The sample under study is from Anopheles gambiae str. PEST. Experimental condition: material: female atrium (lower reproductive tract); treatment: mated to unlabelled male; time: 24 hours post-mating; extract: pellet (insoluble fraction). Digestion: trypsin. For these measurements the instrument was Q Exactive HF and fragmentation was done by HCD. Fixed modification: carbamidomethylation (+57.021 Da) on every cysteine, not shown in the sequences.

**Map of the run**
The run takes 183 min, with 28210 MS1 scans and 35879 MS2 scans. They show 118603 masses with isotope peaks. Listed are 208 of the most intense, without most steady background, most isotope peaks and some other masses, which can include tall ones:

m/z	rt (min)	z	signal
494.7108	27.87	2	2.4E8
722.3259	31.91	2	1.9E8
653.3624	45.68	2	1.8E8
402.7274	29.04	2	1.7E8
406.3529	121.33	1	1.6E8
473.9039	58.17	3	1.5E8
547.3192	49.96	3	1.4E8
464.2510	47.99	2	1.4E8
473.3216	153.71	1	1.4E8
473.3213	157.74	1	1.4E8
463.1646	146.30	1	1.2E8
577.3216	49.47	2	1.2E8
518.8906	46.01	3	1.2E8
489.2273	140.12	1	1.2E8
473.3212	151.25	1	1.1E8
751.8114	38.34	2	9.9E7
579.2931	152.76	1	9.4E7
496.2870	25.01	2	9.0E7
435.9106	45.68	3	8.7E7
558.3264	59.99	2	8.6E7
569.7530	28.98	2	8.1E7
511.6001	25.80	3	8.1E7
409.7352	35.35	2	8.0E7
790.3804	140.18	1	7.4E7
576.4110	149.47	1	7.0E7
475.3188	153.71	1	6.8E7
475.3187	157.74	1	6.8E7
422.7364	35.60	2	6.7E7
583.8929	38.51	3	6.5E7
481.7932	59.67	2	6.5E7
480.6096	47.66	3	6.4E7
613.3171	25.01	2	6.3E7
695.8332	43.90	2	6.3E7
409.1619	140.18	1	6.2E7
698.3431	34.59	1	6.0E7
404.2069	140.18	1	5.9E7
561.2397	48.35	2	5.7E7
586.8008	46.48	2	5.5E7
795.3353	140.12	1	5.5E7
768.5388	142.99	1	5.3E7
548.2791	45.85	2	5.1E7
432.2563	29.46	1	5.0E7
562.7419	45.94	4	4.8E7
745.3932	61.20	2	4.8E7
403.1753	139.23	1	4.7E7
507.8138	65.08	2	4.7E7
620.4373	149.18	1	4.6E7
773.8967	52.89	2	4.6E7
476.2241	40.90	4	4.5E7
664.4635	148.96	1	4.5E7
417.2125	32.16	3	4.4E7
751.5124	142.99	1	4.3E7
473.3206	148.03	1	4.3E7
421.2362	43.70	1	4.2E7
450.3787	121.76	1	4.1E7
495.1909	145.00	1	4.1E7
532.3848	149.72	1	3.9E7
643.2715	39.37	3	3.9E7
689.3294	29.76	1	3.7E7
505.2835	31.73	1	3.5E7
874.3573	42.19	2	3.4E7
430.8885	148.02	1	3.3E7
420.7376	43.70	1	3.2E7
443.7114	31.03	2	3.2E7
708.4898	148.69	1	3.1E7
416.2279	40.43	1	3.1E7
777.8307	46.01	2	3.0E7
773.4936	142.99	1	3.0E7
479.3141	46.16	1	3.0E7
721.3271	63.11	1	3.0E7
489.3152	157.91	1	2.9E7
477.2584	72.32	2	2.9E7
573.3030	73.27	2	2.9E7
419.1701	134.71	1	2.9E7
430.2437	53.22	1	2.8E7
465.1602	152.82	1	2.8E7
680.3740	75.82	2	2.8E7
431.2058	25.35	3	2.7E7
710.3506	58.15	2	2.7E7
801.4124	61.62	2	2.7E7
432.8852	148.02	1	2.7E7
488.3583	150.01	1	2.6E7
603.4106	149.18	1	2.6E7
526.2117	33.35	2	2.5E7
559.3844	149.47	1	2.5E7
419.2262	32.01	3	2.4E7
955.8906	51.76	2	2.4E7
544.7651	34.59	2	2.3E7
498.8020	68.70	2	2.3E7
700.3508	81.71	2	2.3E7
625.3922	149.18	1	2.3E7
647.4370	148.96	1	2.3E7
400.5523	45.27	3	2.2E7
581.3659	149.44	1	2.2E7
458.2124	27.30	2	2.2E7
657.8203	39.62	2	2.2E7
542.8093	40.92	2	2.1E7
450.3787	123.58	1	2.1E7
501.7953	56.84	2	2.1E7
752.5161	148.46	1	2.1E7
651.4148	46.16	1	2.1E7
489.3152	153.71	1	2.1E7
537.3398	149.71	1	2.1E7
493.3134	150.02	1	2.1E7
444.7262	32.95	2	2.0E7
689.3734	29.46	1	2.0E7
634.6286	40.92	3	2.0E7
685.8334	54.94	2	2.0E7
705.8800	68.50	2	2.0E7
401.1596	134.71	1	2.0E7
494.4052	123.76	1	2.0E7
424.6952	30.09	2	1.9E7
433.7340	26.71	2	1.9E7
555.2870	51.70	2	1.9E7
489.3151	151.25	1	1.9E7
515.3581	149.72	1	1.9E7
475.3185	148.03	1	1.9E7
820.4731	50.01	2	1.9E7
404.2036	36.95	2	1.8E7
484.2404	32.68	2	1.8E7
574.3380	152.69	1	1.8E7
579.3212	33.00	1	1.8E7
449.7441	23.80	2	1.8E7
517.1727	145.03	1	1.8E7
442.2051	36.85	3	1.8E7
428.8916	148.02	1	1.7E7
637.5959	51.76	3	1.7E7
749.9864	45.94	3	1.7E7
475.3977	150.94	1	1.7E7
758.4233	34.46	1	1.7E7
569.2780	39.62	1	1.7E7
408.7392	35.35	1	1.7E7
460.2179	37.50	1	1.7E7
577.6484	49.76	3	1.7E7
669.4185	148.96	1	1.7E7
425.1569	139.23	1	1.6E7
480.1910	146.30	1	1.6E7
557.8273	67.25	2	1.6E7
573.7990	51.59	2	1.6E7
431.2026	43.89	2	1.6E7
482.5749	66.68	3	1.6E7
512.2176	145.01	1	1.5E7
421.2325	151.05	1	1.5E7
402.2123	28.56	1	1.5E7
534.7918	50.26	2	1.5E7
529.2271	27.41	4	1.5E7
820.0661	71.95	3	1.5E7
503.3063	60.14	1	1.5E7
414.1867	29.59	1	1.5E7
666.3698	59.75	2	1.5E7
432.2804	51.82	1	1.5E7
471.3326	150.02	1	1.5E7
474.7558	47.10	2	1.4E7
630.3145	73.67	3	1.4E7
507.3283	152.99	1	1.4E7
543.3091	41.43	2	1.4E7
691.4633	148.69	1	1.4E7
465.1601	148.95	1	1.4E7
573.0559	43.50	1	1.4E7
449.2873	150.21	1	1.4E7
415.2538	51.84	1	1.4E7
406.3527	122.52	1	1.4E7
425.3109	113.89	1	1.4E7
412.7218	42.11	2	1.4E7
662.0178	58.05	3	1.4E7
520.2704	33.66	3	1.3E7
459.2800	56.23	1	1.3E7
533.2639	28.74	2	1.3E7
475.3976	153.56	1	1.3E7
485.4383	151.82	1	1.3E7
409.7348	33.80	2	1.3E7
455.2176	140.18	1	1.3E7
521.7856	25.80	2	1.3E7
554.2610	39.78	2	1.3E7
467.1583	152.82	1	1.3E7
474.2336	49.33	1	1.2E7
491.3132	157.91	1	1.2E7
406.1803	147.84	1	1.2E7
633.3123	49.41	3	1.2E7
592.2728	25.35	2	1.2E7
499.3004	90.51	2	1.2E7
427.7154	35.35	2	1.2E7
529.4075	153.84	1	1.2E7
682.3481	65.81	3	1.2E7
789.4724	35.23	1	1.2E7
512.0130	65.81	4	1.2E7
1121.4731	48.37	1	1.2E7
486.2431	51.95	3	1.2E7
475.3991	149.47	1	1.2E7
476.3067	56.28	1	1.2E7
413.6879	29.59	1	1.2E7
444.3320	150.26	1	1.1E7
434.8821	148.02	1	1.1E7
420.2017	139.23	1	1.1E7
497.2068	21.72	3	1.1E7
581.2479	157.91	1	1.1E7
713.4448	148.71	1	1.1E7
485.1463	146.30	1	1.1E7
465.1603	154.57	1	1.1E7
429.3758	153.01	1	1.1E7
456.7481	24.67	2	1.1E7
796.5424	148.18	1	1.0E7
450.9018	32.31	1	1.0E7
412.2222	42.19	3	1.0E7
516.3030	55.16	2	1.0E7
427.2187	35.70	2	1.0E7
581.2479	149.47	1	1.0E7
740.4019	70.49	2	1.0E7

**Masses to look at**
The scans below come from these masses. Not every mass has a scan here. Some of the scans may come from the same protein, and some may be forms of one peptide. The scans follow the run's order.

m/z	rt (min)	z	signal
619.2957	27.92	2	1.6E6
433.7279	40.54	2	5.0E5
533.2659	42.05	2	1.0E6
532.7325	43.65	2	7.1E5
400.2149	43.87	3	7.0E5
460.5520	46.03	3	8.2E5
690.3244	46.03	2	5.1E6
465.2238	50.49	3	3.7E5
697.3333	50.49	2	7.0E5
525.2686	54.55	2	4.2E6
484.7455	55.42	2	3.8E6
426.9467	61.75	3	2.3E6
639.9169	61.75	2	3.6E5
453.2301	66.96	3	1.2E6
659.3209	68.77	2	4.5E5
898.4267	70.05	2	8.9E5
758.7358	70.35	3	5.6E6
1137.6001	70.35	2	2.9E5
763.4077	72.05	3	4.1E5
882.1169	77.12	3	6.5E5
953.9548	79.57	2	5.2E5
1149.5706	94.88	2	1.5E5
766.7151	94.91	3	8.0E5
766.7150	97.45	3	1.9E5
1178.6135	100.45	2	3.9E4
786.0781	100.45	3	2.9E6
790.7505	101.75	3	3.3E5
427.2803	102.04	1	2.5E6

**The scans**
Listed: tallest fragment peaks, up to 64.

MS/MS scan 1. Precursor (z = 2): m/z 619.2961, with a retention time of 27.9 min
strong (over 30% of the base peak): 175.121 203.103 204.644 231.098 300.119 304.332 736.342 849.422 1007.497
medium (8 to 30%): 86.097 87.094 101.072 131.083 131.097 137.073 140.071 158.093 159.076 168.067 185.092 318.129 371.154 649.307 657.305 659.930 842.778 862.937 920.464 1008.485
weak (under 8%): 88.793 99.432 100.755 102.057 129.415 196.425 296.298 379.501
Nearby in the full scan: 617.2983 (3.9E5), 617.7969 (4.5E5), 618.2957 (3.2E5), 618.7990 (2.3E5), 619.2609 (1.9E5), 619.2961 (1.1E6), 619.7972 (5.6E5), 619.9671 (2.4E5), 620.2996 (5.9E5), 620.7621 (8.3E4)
Marked peaks: 175.121 y1; 649.307 y5; 736.342 y6; 849.422 y7; 920.464 y8; 1007.497 y9; 231.098 b2; 318.129 b3; 158.093 y1-17; 300.119 b3-18; 371.154 b4-18; 203.103 a2; 131.083 SA-28 internal; 159.076 SA internal; 86.097 imm L/I; 101.072 imm Q
Top candidate: TESALSSQQMR, probability 0.99
From: Cytosol aminopeptidase (1281173, Q7PYI2)

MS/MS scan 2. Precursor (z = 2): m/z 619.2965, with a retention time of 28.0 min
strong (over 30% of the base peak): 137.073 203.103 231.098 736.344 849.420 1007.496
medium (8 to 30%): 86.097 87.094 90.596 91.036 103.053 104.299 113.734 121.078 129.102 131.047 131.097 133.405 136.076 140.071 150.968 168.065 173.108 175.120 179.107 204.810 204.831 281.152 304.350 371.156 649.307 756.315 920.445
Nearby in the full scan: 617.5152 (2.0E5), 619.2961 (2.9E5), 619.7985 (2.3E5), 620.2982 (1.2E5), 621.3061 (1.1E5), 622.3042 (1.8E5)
The same precursor as scan 1 and at about the same time. Shared peaks include scan 1's b2, y1, y5, y6, y7, y8 and y9.
Marked peaks: 175.120 y1; 649.307 y5; 736.344 y6; 849.420 y7; 920.445 y8; 1007.496 y9; 231.098 b2; 371.156 b4-18; 203.103 a2; 86.097 imm L/I
Top candidate: TESALSSQQMR, probability 0.99
From: Cytosol aminopeptidase (1281173, Q7PYI2)

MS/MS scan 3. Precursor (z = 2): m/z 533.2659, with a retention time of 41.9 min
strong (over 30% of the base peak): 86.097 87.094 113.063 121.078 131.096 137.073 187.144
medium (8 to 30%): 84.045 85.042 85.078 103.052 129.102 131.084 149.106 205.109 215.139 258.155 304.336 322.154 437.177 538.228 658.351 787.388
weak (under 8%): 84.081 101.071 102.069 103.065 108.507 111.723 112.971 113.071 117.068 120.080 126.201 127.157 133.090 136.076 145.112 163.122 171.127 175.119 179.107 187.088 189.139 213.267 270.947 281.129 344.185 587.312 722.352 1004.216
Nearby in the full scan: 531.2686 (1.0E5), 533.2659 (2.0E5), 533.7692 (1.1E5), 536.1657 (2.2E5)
Marked peaks: 175.119 y1; 322.154 y2; 437.177 y3; 538.228 y4; 722.352 y6; 215.139 b2; 344.185 b3; 258.155 y2-64; 587.312 y5-64; 658.351 y6-64; 187.144 a2; 84.045 imm E-18; 86.097 imm L/I
Top candidate: TLEALTDM(+15.99)R, probability 0.99
From: Cytosol aminopeptidase (1281173, Q7PYI2)

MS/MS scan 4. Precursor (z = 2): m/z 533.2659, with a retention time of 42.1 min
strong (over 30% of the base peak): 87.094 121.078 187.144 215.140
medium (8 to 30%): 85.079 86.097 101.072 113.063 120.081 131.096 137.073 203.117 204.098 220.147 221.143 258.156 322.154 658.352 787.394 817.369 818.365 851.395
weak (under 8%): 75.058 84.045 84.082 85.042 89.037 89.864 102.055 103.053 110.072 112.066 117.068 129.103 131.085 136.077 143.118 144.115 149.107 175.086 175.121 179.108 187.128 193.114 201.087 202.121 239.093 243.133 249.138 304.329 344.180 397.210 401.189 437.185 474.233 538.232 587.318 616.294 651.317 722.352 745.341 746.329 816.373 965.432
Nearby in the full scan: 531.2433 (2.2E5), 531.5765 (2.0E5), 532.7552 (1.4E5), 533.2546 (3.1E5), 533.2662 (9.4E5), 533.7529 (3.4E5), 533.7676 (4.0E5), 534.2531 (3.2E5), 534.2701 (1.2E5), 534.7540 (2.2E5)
The same precursor as scan 3 and at about the same time. The peaks in common include scan 3's b2, b3, y1, y2, y3, y4 and y6.
Marked peaks: 175.121 y1; 322.154 y2; 437.185 y3; 538.232 y4; 651.317 y5; 722.352 y6; 851.395 y7; 215.140 b2; 344.180 b3; 258.156 y2-64; 587.318 y5-64; 658.352 y6-64; 787.394 y7-64; 474.233 y8-17^2; 397.210 b4-18; 187.144 a2; 84.045 imm E-18; 86.097 imm L/I; 102.055 imm E
Top candidate: TLEALTDM(+15.99)R, probability 0.99
From: Cytosol aminopeptidase (1281173, Q7PYI2)

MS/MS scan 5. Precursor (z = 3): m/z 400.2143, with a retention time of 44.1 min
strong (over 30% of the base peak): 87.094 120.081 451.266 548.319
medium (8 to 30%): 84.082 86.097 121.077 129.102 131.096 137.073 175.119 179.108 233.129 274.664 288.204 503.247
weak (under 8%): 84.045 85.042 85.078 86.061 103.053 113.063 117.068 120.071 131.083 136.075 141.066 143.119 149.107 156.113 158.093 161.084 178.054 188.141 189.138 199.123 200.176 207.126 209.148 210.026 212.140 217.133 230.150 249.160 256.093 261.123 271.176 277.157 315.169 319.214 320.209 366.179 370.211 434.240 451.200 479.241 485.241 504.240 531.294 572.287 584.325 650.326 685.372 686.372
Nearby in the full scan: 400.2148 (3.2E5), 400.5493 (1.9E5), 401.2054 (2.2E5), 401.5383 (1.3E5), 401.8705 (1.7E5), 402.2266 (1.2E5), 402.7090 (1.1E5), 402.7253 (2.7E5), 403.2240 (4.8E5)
Marked peaks: 175.119 y1; 288.204 y2; 451.266 y3; 548.319 y4; 274.664 y4^2; 230.150 b2; 503.247 b5; 158.093 y1-17; 271.176 y2-17; 434.240 y3-17; 531.294 y4-17; 212.140 b2-18; 370.211 b4-18; 485.241 b5-18; 233.129 PY-28 internal; 249.160 YI-28 internal; 261.123 PY internal; 277.157 YI internal; 84.082 imm K-17; 86.097 imm L/I; 120.081 imm F; 136.075 imm Y
Top candidate: TKGTDFPYIR selected as M+1, probability 0.98
From: Cytosol aminopeptidase (1281173, Q7PYI2)

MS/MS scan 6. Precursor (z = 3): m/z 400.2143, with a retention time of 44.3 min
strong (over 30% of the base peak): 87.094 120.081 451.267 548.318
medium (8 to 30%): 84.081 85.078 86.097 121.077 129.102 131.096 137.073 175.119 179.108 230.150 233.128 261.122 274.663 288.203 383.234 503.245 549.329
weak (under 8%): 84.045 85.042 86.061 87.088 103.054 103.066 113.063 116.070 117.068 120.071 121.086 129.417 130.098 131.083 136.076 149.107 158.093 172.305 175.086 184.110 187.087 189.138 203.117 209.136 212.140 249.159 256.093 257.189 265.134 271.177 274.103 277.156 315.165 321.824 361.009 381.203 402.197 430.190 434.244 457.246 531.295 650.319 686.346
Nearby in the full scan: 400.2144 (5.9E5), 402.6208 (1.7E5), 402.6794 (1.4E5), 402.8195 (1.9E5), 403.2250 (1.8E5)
Marked peaks: 175.119 y1; 288.203 y2; 451.267 y3; 548.318 y4; 274.663 y4^2; 230.150 b2; 503.245 b5; 650.319 b6; 158.093 y1-17; 271.177 y2-17; 434.244 y3-17; 531.295 y4-17; 212.140 b2-18; 233.128 PY-28 internal; 249.159 YI-28 internal; 256.093 GTD-18 internal; 261.122 PY internal; 274.103 GTD internal; 277.156 YI internal; 402.197 KGTD internal; 84.081 imm K-17; 86.097 imm L/I; 120.081 imm F; 136.076 imm Y; 121.086 imm F 13C
Top candidate: TKGTDFPYIR selected as M+1, probability 0.98
From: Cytosol aminopeptidase (1281173, Q7PYI2)

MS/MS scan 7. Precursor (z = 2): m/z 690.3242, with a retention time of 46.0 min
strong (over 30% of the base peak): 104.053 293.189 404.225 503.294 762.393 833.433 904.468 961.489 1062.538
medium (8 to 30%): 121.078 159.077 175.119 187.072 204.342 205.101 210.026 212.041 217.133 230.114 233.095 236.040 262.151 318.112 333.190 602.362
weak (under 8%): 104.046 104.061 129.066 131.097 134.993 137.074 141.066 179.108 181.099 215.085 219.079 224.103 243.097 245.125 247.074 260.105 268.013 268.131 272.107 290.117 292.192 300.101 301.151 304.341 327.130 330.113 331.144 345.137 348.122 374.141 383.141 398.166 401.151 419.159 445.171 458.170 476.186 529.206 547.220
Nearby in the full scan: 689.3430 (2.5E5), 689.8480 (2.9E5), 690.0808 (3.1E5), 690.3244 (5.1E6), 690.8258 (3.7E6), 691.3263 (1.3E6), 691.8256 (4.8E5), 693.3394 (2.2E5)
Marked peaks: 175.119 y1; 262.151 y2; 333.190 y3; 404.225 y4; 503.294 y5; 602.362 y6; 762.393 y7; 833.433 y8; 904.468 y9; 961.489 y10; 1062.538 y11; 187.072 b2; 318.112 b3; 419.159 b4; 476.186 b5; 547.220 b6; 245.125 y2-17; 300.101 b3-18; 401.151 b4-18; 458.170 b5-18; 529.206 b6-18; 159.077 a2; 290.117 a3; 129.066 GA internal; 205.101 MT-28 internal; 215.085 MT-18 internal; 219.079 DM-28 internal; 230.114 TGA internal; 233.095 MT internal; 247.074 DM internal; 260.105 CV internal; 301.151 TGAA internal; 330.113 DMT-18 internal; 331.144 ACV internal; 348.122 DMT internal; 104.053 imm M
Top candidate: ADMTGAACVVAASR, probability 0.99
From: Cytosol aminopeptidase (1281173, Q7PYI2)

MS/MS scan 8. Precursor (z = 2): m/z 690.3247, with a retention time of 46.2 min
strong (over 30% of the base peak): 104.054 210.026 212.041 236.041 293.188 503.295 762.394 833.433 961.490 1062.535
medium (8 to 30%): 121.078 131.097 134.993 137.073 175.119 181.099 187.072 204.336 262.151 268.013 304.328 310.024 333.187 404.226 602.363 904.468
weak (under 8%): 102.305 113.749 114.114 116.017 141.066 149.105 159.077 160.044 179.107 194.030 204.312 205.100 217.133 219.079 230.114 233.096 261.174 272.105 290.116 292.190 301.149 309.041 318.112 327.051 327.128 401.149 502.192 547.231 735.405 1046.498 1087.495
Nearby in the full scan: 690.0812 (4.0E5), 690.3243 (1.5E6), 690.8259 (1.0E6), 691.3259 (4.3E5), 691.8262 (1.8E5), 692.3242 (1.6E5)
Same precursor as scan 7 and at about the same time. Recurring here: scan 7's y4, y5, y6, y7, y8, y9, y10 and y11.
Marked peaks: 175.119 y1; 262.151 y2; 333.187 y3; 404.226 y4; 503.295 y5; 602.363 y6; 762.394 y7; 833.433 y8; 904.468 y9; 961.490 y10; 1062.535 y11; 187.072 b2; 318.112 b3; 401.149 b4-18; 159.077 a2; 290.116 a3; 205.100 MT-28 internal; 230.114 TGA internal; 233.096 MT internal; 301.149 TGAA internal; 104.054 imm M
Top candidate: ADMTGAACVVAASR, probability 0.99
From: Cytosol aminopeptidase (1281173, Q7PYI2)

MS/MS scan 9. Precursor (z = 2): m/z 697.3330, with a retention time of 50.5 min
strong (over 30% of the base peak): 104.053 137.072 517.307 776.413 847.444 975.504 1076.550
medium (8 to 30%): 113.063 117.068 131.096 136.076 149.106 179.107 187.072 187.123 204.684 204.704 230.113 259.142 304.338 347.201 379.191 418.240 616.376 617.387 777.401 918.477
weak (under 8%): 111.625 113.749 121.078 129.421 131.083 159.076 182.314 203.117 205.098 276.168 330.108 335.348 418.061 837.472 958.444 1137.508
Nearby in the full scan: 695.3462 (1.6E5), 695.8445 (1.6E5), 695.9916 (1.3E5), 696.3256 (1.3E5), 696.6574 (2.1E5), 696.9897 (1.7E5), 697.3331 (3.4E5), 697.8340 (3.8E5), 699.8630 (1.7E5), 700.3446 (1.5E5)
Relative to scan 8, this peptide measures about 14.02 Da heavier. The peaks in common include that scan's b2. Shifted by that mass: that scan's y2 to 276.168, y3 to 347.201, y4 to 418.240, y5 to 517.307, y6 to 616.376.
Marked peaks: 276.168 y2; 347.201 y3; 418.240 y4; 517.307 y5; 616.376 y6; 776.413 y7; 847.444 y8; 918.477 y9; 975.504 y10; 1076.550 y11; 187.072 b2; 259.142 y2-17; 159.076 a2; 230.113 TGA internal; 104.053 imm M
Top candidate: ADMTGAACVVAASR(+14.02), probability 0.90
From: Cytosol aminopeptidase (1281173, Q7PYI2)

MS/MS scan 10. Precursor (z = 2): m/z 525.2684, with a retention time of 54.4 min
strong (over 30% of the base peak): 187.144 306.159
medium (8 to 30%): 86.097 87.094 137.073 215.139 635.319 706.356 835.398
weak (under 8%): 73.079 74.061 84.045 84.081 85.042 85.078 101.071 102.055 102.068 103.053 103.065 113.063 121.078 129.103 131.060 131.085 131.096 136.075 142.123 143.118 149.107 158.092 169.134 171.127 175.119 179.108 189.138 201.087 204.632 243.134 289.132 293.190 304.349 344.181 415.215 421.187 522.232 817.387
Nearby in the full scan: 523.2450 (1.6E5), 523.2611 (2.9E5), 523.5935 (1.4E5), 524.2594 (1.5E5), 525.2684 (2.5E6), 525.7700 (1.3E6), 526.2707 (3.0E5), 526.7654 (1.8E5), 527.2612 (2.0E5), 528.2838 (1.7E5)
Relative to scan 3, this peptide measures about 15.99 Da lighter. Recurring here: scan 3's b2, b3 and y1. Shifted by that mass: scan 3's y2 to 306.159, y3 to 421.187, y4 to 522.232, y6 to 706.356.
Marked peaks: 175.119 y1; 306.159 y2; 421.187 y3; 522.232 y4; 635.319 y5; 706.356 y6; 835.398 y7; 215.139 b2; 344.181 b3; 415.215 b4; 158.092 y1-17; 289.132 y2-17; 817.387 y7-18; 74.061 a1; 187.144 a2; 201.087 EA internal; 243.134 LE internal; 84.045 imm E-18; 86.097 imm L/I; 102.055 imm E
Top candidate: TLEALTDMR, probability 0.99
From: Cytosol aminopeptidase (1281173, Q7PYI2)

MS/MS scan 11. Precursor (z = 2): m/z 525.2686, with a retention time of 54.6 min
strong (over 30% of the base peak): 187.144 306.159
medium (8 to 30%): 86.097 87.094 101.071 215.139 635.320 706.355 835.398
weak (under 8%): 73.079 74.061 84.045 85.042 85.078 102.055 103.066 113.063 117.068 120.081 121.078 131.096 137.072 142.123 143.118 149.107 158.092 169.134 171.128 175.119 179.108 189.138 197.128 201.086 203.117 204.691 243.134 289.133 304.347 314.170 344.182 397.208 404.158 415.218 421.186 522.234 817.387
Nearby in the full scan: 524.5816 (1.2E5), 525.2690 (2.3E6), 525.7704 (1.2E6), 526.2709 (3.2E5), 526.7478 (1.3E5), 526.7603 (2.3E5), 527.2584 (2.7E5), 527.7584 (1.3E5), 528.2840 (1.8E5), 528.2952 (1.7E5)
Same precursor as scan 10 and at about the same time. The peaks in common include scan 10's b4, y1, y2, y3, y4, y5, y6 and y7.
Marked peaks: 175.119 y1; 306.159 y2; 421.186 y3; 522.234 y4; 635.320 y5; 706.355 y6; 835.398 y7; 215.139 b2; 344.182 b3; 415.218 b4; 158.092 y1-17; 289.133 y2-17; 404.158 y3-17; 817.387 y7-18; 197.128 b2-18; 397.208 b4-18; 74.061 a1; 187.144 a2; 201.086 EA internal; 243.134 LE internal; 314.170 LEA internal; 84.045 imm E-18; 86.097 imm L/I; 102.055 imm E
Top candidate: TLEALTDMR, probability 0.99
From: Cytosol aminopeptidase (1281173, Q7PYI2)

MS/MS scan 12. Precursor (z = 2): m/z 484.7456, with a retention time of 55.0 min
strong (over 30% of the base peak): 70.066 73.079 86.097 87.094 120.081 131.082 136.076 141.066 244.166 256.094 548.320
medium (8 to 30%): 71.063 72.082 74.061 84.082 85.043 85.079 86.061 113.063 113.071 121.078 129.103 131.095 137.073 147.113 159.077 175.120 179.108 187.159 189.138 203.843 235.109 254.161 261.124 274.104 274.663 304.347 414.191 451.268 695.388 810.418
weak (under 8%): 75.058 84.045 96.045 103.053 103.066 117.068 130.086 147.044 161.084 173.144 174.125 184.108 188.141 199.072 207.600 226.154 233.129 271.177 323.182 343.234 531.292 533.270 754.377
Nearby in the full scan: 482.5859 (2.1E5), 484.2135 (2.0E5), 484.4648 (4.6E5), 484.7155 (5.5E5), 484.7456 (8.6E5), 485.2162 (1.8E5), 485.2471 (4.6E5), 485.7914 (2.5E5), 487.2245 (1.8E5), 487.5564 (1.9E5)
Marked peaks: 175.120 y1; 451.268 y3; 548.320 y4; 274.663 y4^2; 695.388 y5; 810.418 y6; 159.077 b2; 274.104 b3; 271.177 y2-17; 531.292 y4-17; 141.066 b2-18; 256.094 b3-18; 131.082 a2; 233.129 PY-28 internal; 261.124 PY internal; 70.066 imm P; 74.061 imm T; 86.097 imm L/I; 120.081 imm F; 136.076 imm Y
Top candidate: GTDFPYIR, probability 0.98
From: Cytosol aminopeptidase (1281173, Q7PYI2)

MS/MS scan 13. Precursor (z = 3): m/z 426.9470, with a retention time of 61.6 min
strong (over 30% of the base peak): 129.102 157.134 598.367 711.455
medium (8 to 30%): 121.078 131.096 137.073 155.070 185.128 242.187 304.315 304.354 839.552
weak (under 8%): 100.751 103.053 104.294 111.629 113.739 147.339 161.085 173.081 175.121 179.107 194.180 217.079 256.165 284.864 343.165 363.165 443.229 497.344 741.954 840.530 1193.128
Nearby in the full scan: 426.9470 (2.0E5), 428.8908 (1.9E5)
Marked peaks: 175.121 y1; 598.367 y5; 711.455 y6; 839.552 y7; 185.128 b2; 256.165 b3; 157.134 a2; 242.187 LK internal
Top candidate: AIAALKLPVNIR, probability 0.99
From: Cytosol aminopeptidase (1281173, Q7PYI2)

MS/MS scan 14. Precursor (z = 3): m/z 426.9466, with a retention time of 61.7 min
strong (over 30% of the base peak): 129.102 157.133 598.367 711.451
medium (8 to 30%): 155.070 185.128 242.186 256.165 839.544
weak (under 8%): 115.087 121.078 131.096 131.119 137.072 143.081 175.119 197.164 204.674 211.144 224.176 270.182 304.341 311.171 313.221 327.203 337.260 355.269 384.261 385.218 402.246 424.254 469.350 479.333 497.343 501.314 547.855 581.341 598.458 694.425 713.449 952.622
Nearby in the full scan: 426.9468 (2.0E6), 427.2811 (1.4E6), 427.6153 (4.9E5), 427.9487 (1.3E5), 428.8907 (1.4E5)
The same precursor as scan 13 and at about the same time. The peaks in common include that scan's b2, b3, y1, y5, y6 and y7.
Marked peaks: 175.119 y1; 402.246 y3; 501.314 y4; 598.367 y5; 711.451 y6; 839.544 y7; 952.622 y8; 547.855 y10^2; 185.128 b2; 256.165 b3; 327.203 b4; 385.218 y3-17; 581.341 y5-17; 694.425 y6-17; 157.133 a2; 115.087 AA-28 internal; 143.081 AA internal; 211.144 LP internal; 242.186 LK internal; 311.171 PVN internal; 313.221 ALK internal; 355.269 LKL internal; 384.261 AALK internal; 424.254 LPVN internal
Top candidate: AIAALKLPVNIR, probability 0.99
From: Cytosol aminopeptidase (1281173, Q7PYI2)

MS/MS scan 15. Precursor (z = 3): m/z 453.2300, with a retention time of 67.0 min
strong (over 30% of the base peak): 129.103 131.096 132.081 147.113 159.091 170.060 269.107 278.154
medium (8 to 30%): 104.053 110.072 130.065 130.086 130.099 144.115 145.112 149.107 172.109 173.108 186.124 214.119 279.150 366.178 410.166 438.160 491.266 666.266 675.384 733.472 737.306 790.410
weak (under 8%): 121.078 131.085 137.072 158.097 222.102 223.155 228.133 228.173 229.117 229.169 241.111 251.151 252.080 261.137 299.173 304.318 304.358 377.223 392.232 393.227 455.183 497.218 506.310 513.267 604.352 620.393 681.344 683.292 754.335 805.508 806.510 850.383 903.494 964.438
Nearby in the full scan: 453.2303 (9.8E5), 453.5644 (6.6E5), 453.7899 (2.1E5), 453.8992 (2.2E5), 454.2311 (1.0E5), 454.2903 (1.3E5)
Marked peaks: 147.113 y1; 278.154 y2; 377.223 y3; 491.266 y4; 604.352 y5; 675.384 y6; 790.410 y7; 903.494 y8; 455.183 b3; 683.292 b5; 754.335 b6; 129.103 y1-18; 130.086 y1-17; 964.438 b8-17; 299.173 ALN internal; 366.178 HID internal; 497.218 MHID internal; 104.053 imm M; 110.072 imm H; 159.091 imm W
Top candidate: WMHIDALNVMK, probability 0.99
From: Cytosol aminopeptidase (1281173, Q7PYI2)

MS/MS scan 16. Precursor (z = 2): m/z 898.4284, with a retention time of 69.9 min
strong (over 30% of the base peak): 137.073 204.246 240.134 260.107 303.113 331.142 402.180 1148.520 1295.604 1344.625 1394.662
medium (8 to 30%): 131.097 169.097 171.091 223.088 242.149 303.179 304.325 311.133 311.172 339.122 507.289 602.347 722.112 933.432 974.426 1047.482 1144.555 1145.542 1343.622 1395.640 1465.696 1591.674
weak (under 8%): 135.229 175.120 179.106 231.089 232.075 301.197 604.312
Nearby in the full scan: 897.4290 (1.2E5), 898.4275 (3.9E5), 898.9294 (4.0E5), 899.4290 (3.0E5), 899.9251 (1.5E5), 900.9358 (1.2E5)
Marked peaks: 175.120 y1; 303.179 y2; 602.347 y4; 933.432 y7; 1047.482 y8; 1148.520 y9; 1295.604 y10; 1394.662 y11; 1465.696 y12; 260.107 b2; 331.142 b3; 402.180 b4; 232.075 CA internal; 242.149 AAV internal; 303.113 CAA internal
Top candidate: VCAAVFTNSEDLWQR, probability 0.99
From: Cytosol aminopeptidase (1281173, Q7PYI2)

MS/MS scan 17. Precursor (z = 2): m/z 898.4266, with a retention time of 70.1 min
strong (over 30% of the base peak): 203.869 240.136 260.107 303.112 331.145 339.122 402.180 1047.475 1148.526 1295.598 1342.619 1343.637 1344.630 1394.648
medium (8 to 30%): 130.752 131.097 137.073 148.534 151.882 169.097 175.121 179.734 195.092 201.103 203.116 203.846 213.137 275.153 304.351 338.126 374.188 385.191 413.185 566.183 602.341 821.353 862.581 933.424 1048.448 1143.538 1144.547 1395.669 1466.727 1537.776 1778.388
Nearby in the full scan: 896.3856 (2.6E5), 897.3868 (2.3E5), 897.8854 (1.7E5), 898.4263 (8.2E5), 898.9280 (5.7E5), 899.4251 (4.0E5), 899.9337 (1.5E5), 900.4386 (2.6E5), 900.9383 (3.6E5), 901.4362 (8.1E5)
Same precursor as scan 16 and at about the same time. Shared peaks include scan 16's b4, y1, y4, y7, y8, y9, y10 and y11.
Marked peaks: 175.121 y1; 602.341 y4; 933.424 y7; 1047.475 y8; 1148.526 y9; 1295.598 y10; 1394.648 y11; 260.107 b2; 331.145 b3; 402.180 b4; 374.188 a4; 303.112 CAA internal
Top candidate: VCAAVFTNSEDLWQR, probability 0.99
From: Cytosol aminopeptidase (1281173, Q7PYI2)

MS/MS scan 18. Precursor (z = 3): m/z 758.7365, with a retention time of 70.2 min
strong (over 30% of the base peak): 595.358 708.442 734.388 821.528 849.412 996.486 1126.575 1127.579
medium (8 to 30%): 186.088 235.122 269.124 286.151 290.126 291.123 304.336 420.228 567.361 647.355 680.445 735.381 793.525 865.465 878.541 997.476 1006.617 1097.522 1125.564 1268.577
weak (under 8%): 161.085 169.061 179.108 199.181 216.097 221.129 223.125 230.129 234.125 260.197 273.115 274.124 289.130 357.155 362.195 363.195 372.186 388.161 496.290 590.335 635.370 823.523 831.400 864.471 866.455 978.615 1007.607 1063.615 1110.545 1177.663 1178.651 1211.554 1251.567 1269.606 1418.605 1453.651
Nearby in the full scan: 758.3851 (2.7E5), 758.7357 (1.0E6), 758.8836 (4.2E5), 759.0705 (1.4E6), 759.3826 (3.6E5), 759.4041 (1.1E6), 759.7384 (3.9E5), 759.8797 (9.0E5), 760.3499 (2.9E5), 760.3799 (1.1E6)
Marked peaks: 260.197 y2; 420.228 y3; 590.335 y5; 647.355 y6; 734.388 y7; 849.412 y8; 996.486 y9; 1097.522 y10; 1211.554 y11; 1268.577 y12; 1453.651 y14; 286.151 b2; 496.290 b4; 595.358 b5; 708.442 b6; 821.528 b7; 878.541 b8; 1006.617 b9; 1063.615 b10; 1177.663 b11; 831.400 y8-18; 1251.567 y12-17; 269.124 b2-17; 567.361 a5; 680.445 a6; 793.525 a7; 978.615 a9; 186.088 GQ internal; 216.097 NT internal; 274.124 LC internal; 357.155 GQGN internal
Top candidate: ERPIVLIGQGNTFDSGGLCLK, probability 0.99
From: Cytosol aminopeptidase (1281173, Q7PYI2)

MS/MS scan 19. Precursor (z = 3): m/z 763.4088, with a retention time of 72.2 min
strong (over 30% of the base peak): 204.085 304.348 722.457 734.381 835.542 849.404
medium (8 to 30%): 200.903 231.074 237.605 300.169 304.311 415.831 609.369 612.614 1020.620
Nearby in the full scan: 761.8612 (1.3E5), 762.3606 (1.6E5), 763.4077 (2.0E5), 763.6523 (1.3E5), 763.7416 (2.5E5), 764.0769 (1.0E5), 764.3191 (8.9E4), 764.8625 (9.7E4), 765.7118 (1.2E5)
Marked peaks: 734.381 y7; 849.404 y8; 300.169 b2; 609.369 b5; 722.457 b6; 835.542 b7; 1020.620 b9
Top candidate: E(+14.02)RPIVLIGQGNTFDSGGLCLK, probability 0.20; or ER(+14.02)PIVLIGQGNTFDSGGLCLK, probability 0.15
Too few site-determining ions to place the modification firmly.
From: Cytosol aminopeptidase (1281173, Q7PYI2), if the peptide is right

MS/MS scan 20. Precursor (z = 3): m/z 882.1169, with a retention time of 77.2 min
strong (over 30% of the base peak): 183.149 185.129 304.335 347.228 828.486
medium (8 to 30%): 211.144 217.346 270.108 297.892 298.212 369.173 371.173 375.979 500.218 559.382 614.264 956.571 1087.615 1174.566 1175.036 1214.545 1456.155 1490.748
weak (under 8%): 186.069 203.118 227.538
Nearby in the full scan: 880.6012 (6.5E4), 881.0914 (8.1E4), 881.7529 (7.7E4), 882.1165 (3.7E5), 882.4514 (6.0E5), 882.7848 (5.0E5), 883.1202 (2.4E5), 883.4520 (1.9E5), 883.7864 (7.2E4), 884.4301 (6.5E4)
Marked peaks: 347.228 y3; 559.382 y5; 828.486 y8; 956.571 y9; 1087.615 y10; 185.129 b2; 298.212 b3; 183.149 IP-28 internal; 211.144 IP internal; 270.108 PGD internal; 369.173 PGDV internal; 371.173 PLC internal; 500.218 PLCE internal
Top candidate: ALIPLCENMLGCNAMKPGDVITVK, probability 0.90
From: Cytosol aminopeptidase (1281173, Q7PYI2)

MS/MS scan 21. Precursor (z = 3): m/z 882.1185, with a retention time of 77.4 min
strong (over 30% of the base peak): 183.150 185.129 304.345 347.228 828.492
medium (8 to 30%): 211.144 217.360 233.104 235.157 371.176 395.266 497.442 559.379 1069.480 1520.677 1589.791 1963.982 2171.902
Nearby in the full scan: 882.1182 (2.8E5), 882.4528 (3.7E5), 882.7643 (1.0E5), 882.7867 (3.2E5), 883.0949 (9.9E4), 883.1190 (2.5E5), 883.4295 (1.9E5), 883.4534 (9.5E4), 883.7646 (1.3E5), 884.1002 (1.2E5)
Same precursor as scan 20 and at about the same time. Recurring here: that scan's b2, y3, y5 and y8.
Marked peaks: 347.228 y3; 559.379 y5; 828.492 y8; 185.129 b2; 395.266 b4; 183.150 IP-28 internal; 211.144 IP internal; 371.176 PLC internal
Top candidate: ALIPLCENMLGCNAMKPGDVITVK, probability 0.60
From: Cytosol aminopeptidase (1281173, Q7PYI2), if the peptide is right

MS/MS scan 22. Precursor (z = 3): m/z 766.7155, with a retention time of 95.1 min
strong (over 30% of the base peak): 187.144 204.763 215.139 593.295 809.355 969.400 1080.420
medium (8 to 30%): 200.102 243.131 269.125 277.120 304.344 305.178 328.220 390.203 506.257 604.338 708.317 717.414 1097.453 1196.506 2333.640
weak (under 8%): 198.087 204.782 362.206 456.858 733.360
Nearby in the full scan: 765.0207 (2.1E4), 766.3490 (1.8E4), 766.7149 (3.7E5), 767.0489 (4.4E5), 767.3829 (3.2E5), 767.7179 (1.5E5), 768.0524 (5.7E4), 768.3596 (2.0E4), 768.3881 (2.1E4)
Marked peaks: 305.178 y3; 362.206 y4; 506.257 y6; 593.295 y7; 708.317 y8; 809.355 y9; 969.400 y10; 1097.453 y11; 1196.506 y12; 215.139 b2; 328.220 b3; 604.338 b5; 717.414 b6; 1080.420 y11-17; 187.144 a2; 200.102 AQ internal; 243.131 IE internal; 277.120 EF internal; 390.203 IEF internal
Top candidate: TLIEFIAQSVVQCTDSGSGGTK, probability 0.99
From: Cytosol aminopeptidase (1281173, Q7PYI2)

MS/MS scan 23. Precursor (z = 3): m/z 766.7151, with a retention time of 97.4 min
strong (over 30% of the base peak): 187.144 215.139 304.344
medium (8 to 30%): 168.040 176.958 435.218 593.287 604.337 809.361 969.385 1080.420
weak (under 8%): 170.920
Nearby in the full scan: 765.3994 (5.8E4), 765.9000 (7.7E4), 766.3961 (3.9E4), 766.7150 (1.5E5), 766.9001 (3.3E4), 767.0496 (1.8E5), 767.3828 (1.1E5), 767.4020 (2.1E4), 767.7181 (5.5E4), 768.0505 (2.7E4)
The same precursor as scan 22, but 2 min later. Shared peaks include that scan's b2, b5, y7, y9 and y10.
Marked peaks: 593.287 y7; 809.361 y9; 969.385 y10; 215.139 b2; 604.337 b5; 1080.420 y11-17; 187.144 a2
Top candidate: TLIEFIAQSVVQCTDSGSGGTK, probability 0.60
From: Cytosol aminopeptidase (1281173, Q7PYI2), if the peptide is right

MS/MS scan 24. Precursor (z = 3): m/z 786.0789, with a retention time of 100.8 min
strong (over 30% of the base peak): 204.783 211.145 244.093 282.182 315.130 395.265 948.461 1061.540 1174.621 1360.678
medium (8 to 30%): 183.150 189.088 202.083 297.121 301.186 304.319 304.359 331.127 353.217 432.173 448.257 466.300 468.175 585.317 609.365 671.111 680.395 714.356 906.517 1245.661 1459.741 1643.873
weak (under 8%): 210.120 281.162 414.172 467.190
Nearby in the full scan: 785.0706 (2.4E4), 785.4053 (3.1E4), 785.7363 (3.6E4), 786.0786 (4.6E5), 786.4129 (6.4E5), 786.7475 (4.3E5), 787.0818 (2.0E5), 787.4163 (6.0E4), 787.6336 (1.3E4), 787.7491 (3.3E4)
Marked peaks: 301.186 y3; 448.257 y4; 585.317 y5; 714.356 y6; 948.461 y8; 1061.540 y9; 1174.621 y10; 1245.661 y11; 1360.678 y12; 1459.741 y13; 1643.873 y15; 189.088 b2; 432.173 b4; 183.150 PL-28 internal; 202.083 SN internal; 211.145 PL internal; 244.093 NE internal; 282.182 APL internal; 297.121 NEA-18 internal; 315.130 NEA internal; 331.127 SNE internal; 353.217 APLA internal; 395.265 PLAL internal
Top candidate: TSNEAPLALVDALLYAEHFGPK, probability 0.99
From: Cytosol aminopeptidase (1281173, Q7PYI2)

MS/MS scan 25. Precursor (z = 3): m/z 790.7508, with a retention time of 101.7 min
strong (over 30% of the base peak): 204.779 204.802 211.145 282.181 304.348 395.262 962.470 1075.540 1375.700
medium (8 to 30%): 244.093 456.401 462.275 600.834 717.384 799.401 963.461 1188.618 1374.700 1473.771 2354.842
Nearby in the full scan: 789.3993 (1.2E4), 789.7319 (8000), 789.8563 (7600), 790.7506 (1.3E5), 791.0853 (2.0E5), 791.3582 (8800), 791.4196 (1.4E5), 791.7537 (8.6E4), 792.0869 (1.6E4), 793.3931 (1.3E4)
Marked peaks: 799.401 y7; 962.470 y8; 1075.540 y9; 1188.618 y10; 1374.700 y12; 1473.771 y13; 282.181 APL internal; 395.262 PLAL internal
Top candidate: TSNEAPLALVDALLYAE(+14.02)HFGPK, probability 0.25
From: Cytosol aminopeptidase (1281173, Q7PYI2), if the peptide is right

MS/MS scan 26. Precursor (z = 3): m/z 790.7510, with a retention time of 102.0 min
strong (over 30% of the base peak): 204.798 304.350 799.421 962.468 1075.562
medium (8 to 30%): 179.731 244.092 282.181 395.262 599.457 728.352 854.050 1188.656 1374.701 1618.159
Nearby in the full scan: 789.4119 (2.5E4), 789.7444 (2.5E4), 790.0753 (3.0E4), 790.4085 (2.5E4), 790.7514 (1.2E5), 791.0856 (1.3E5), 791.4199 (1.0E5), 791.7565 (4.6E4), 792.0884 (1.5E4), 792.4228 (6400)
Marked peaks: 799.421 y7; 962.468 y8; 1075.562 y9; 1188.656 y10; 1374.701 y12; 282.181 APL internal
Top candidate: TSNEAPLALVDALLYAE(+14.02)HFGPK, probability 0.35
From: Cytosol aminopeptidase (1281173, Q7PYI2), if the peptide is right

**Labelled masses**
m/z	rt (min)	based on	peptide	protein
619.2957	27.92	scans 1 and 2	TESALSSQQMR	Cytosol aminopeptidase (Q7PYI2)
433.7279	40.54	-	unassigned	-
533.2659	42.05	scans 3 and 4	TLEALTDM(+15.99)R	Cytosol aminopeptidase (Q7PYI2)
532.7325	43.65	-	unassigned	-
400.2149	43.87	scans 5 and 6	TKGTDFPYIR selected as M+1	Cytosol aminopeptidase (Q7PYI2)
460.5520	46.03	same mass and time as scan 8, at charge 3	ADMTGAACVVAASR	Cytosol aminopeptidase (Q7PYI2)
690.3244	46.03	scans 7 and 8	ADMTGAACVVAASR	Cytosol aminopeptidase (Q7PYI2)
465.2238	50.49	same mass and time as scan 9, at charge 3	ADMTGAACVVAASR(+14.02)	Cytosol aminopeptidase (Q7PYI2)
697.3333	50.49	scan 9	ADMTGAACVVAASR(+14.02)	Cytosol aminopeptidase (Q7PYI2)
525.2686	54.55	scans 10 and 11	TLEALTDMR	Cytosol aminopeptidase (Q7PYI2)
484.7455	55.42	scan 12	GTDFPYIR	Cytosol aminopeptidase (Q7PYI2)
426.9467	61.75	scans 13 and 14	AIAALKLPVNIR	Cytosol aminopeptidase (Q7PYI2)
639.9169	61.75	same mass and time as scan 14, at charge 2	AIAALKLPVNIR	Cytosol aminopeptidase (Q7PYI2)
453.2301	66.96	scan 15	WMHIDALNVMK	Cytosol aminopeptidase (Q7PYI2)
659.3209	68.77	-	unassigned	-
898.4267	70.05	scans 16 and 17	VCAAVFTNSEDLWQR	Cytosol aminopeptidase (Q7PYI2)
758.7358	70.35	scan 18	ERPIVLIGQGNTFDSGGLCLK	Cytosol aminopeptidase (Q7PYI2)
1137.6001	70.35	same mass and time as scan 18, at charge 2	ERPIVLIGQGNTFDSGGLCLK	Cytosol aminopeptidase (Q7PYI2)
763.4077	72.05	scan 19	E(+14.02)RPIVLIGQGNTFDSGGLCLK (only a guess)	Cytosol aminopeptidase (Q7PYI2), if the peptide is right
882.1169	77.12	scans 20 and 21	ALIPLCENMLGCNAMKPGDVITVK	Cytosol aminopeptidase (Q7PYI2)
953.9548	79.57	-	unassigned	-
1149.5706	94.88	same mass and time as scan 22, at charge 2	TLIEFIAQSVVQCTDSGSGGTK	Cytosol aminopeptidase (Q7PYI2)
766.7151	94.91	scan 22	TLIEFIAQSVVQCTDSGSGGTK	Cytosol aminopeptidase (Q7PYI2)
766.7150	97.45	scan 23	TLIEFIAQSVVQCTDSGSGGTK (uncertain)	Cytosol aminopeptidase (Q7PYI2), if the peptide is right
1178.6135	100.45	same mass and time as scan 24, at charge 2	TSNEAPLALVDALLYAEHFGPK	Cytosol aminopeptidase (Q7PYI2)
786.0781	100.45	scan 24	TSNEAPLALVDALLYAEHFGPK	Cytosol aminopeptidase (Q7PYI2)
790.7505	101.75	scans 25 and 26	TSNEAPLALVDALLYAE(+14.02)HFGPK (only a guess)	Cytosol aminopeptidase (Q7PYI2), if the peptide is right
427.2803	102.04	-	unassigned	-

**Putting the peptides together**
- Scans 1, 2, 3, 4, 5, 6, 7, 8, 9, 10, 11, 12, 13, 14, 15, 16, 17, 18, 20, 22 and 24: 12 peptides of Cytosol aminopeptidase (1281173, Q7PYI2). These scans cover residues 287-366, 376-397, 416-430, 490-510 and 520-552 of its 552 residues. Scans 19, 21, 23, 25 and 26 may belong here too.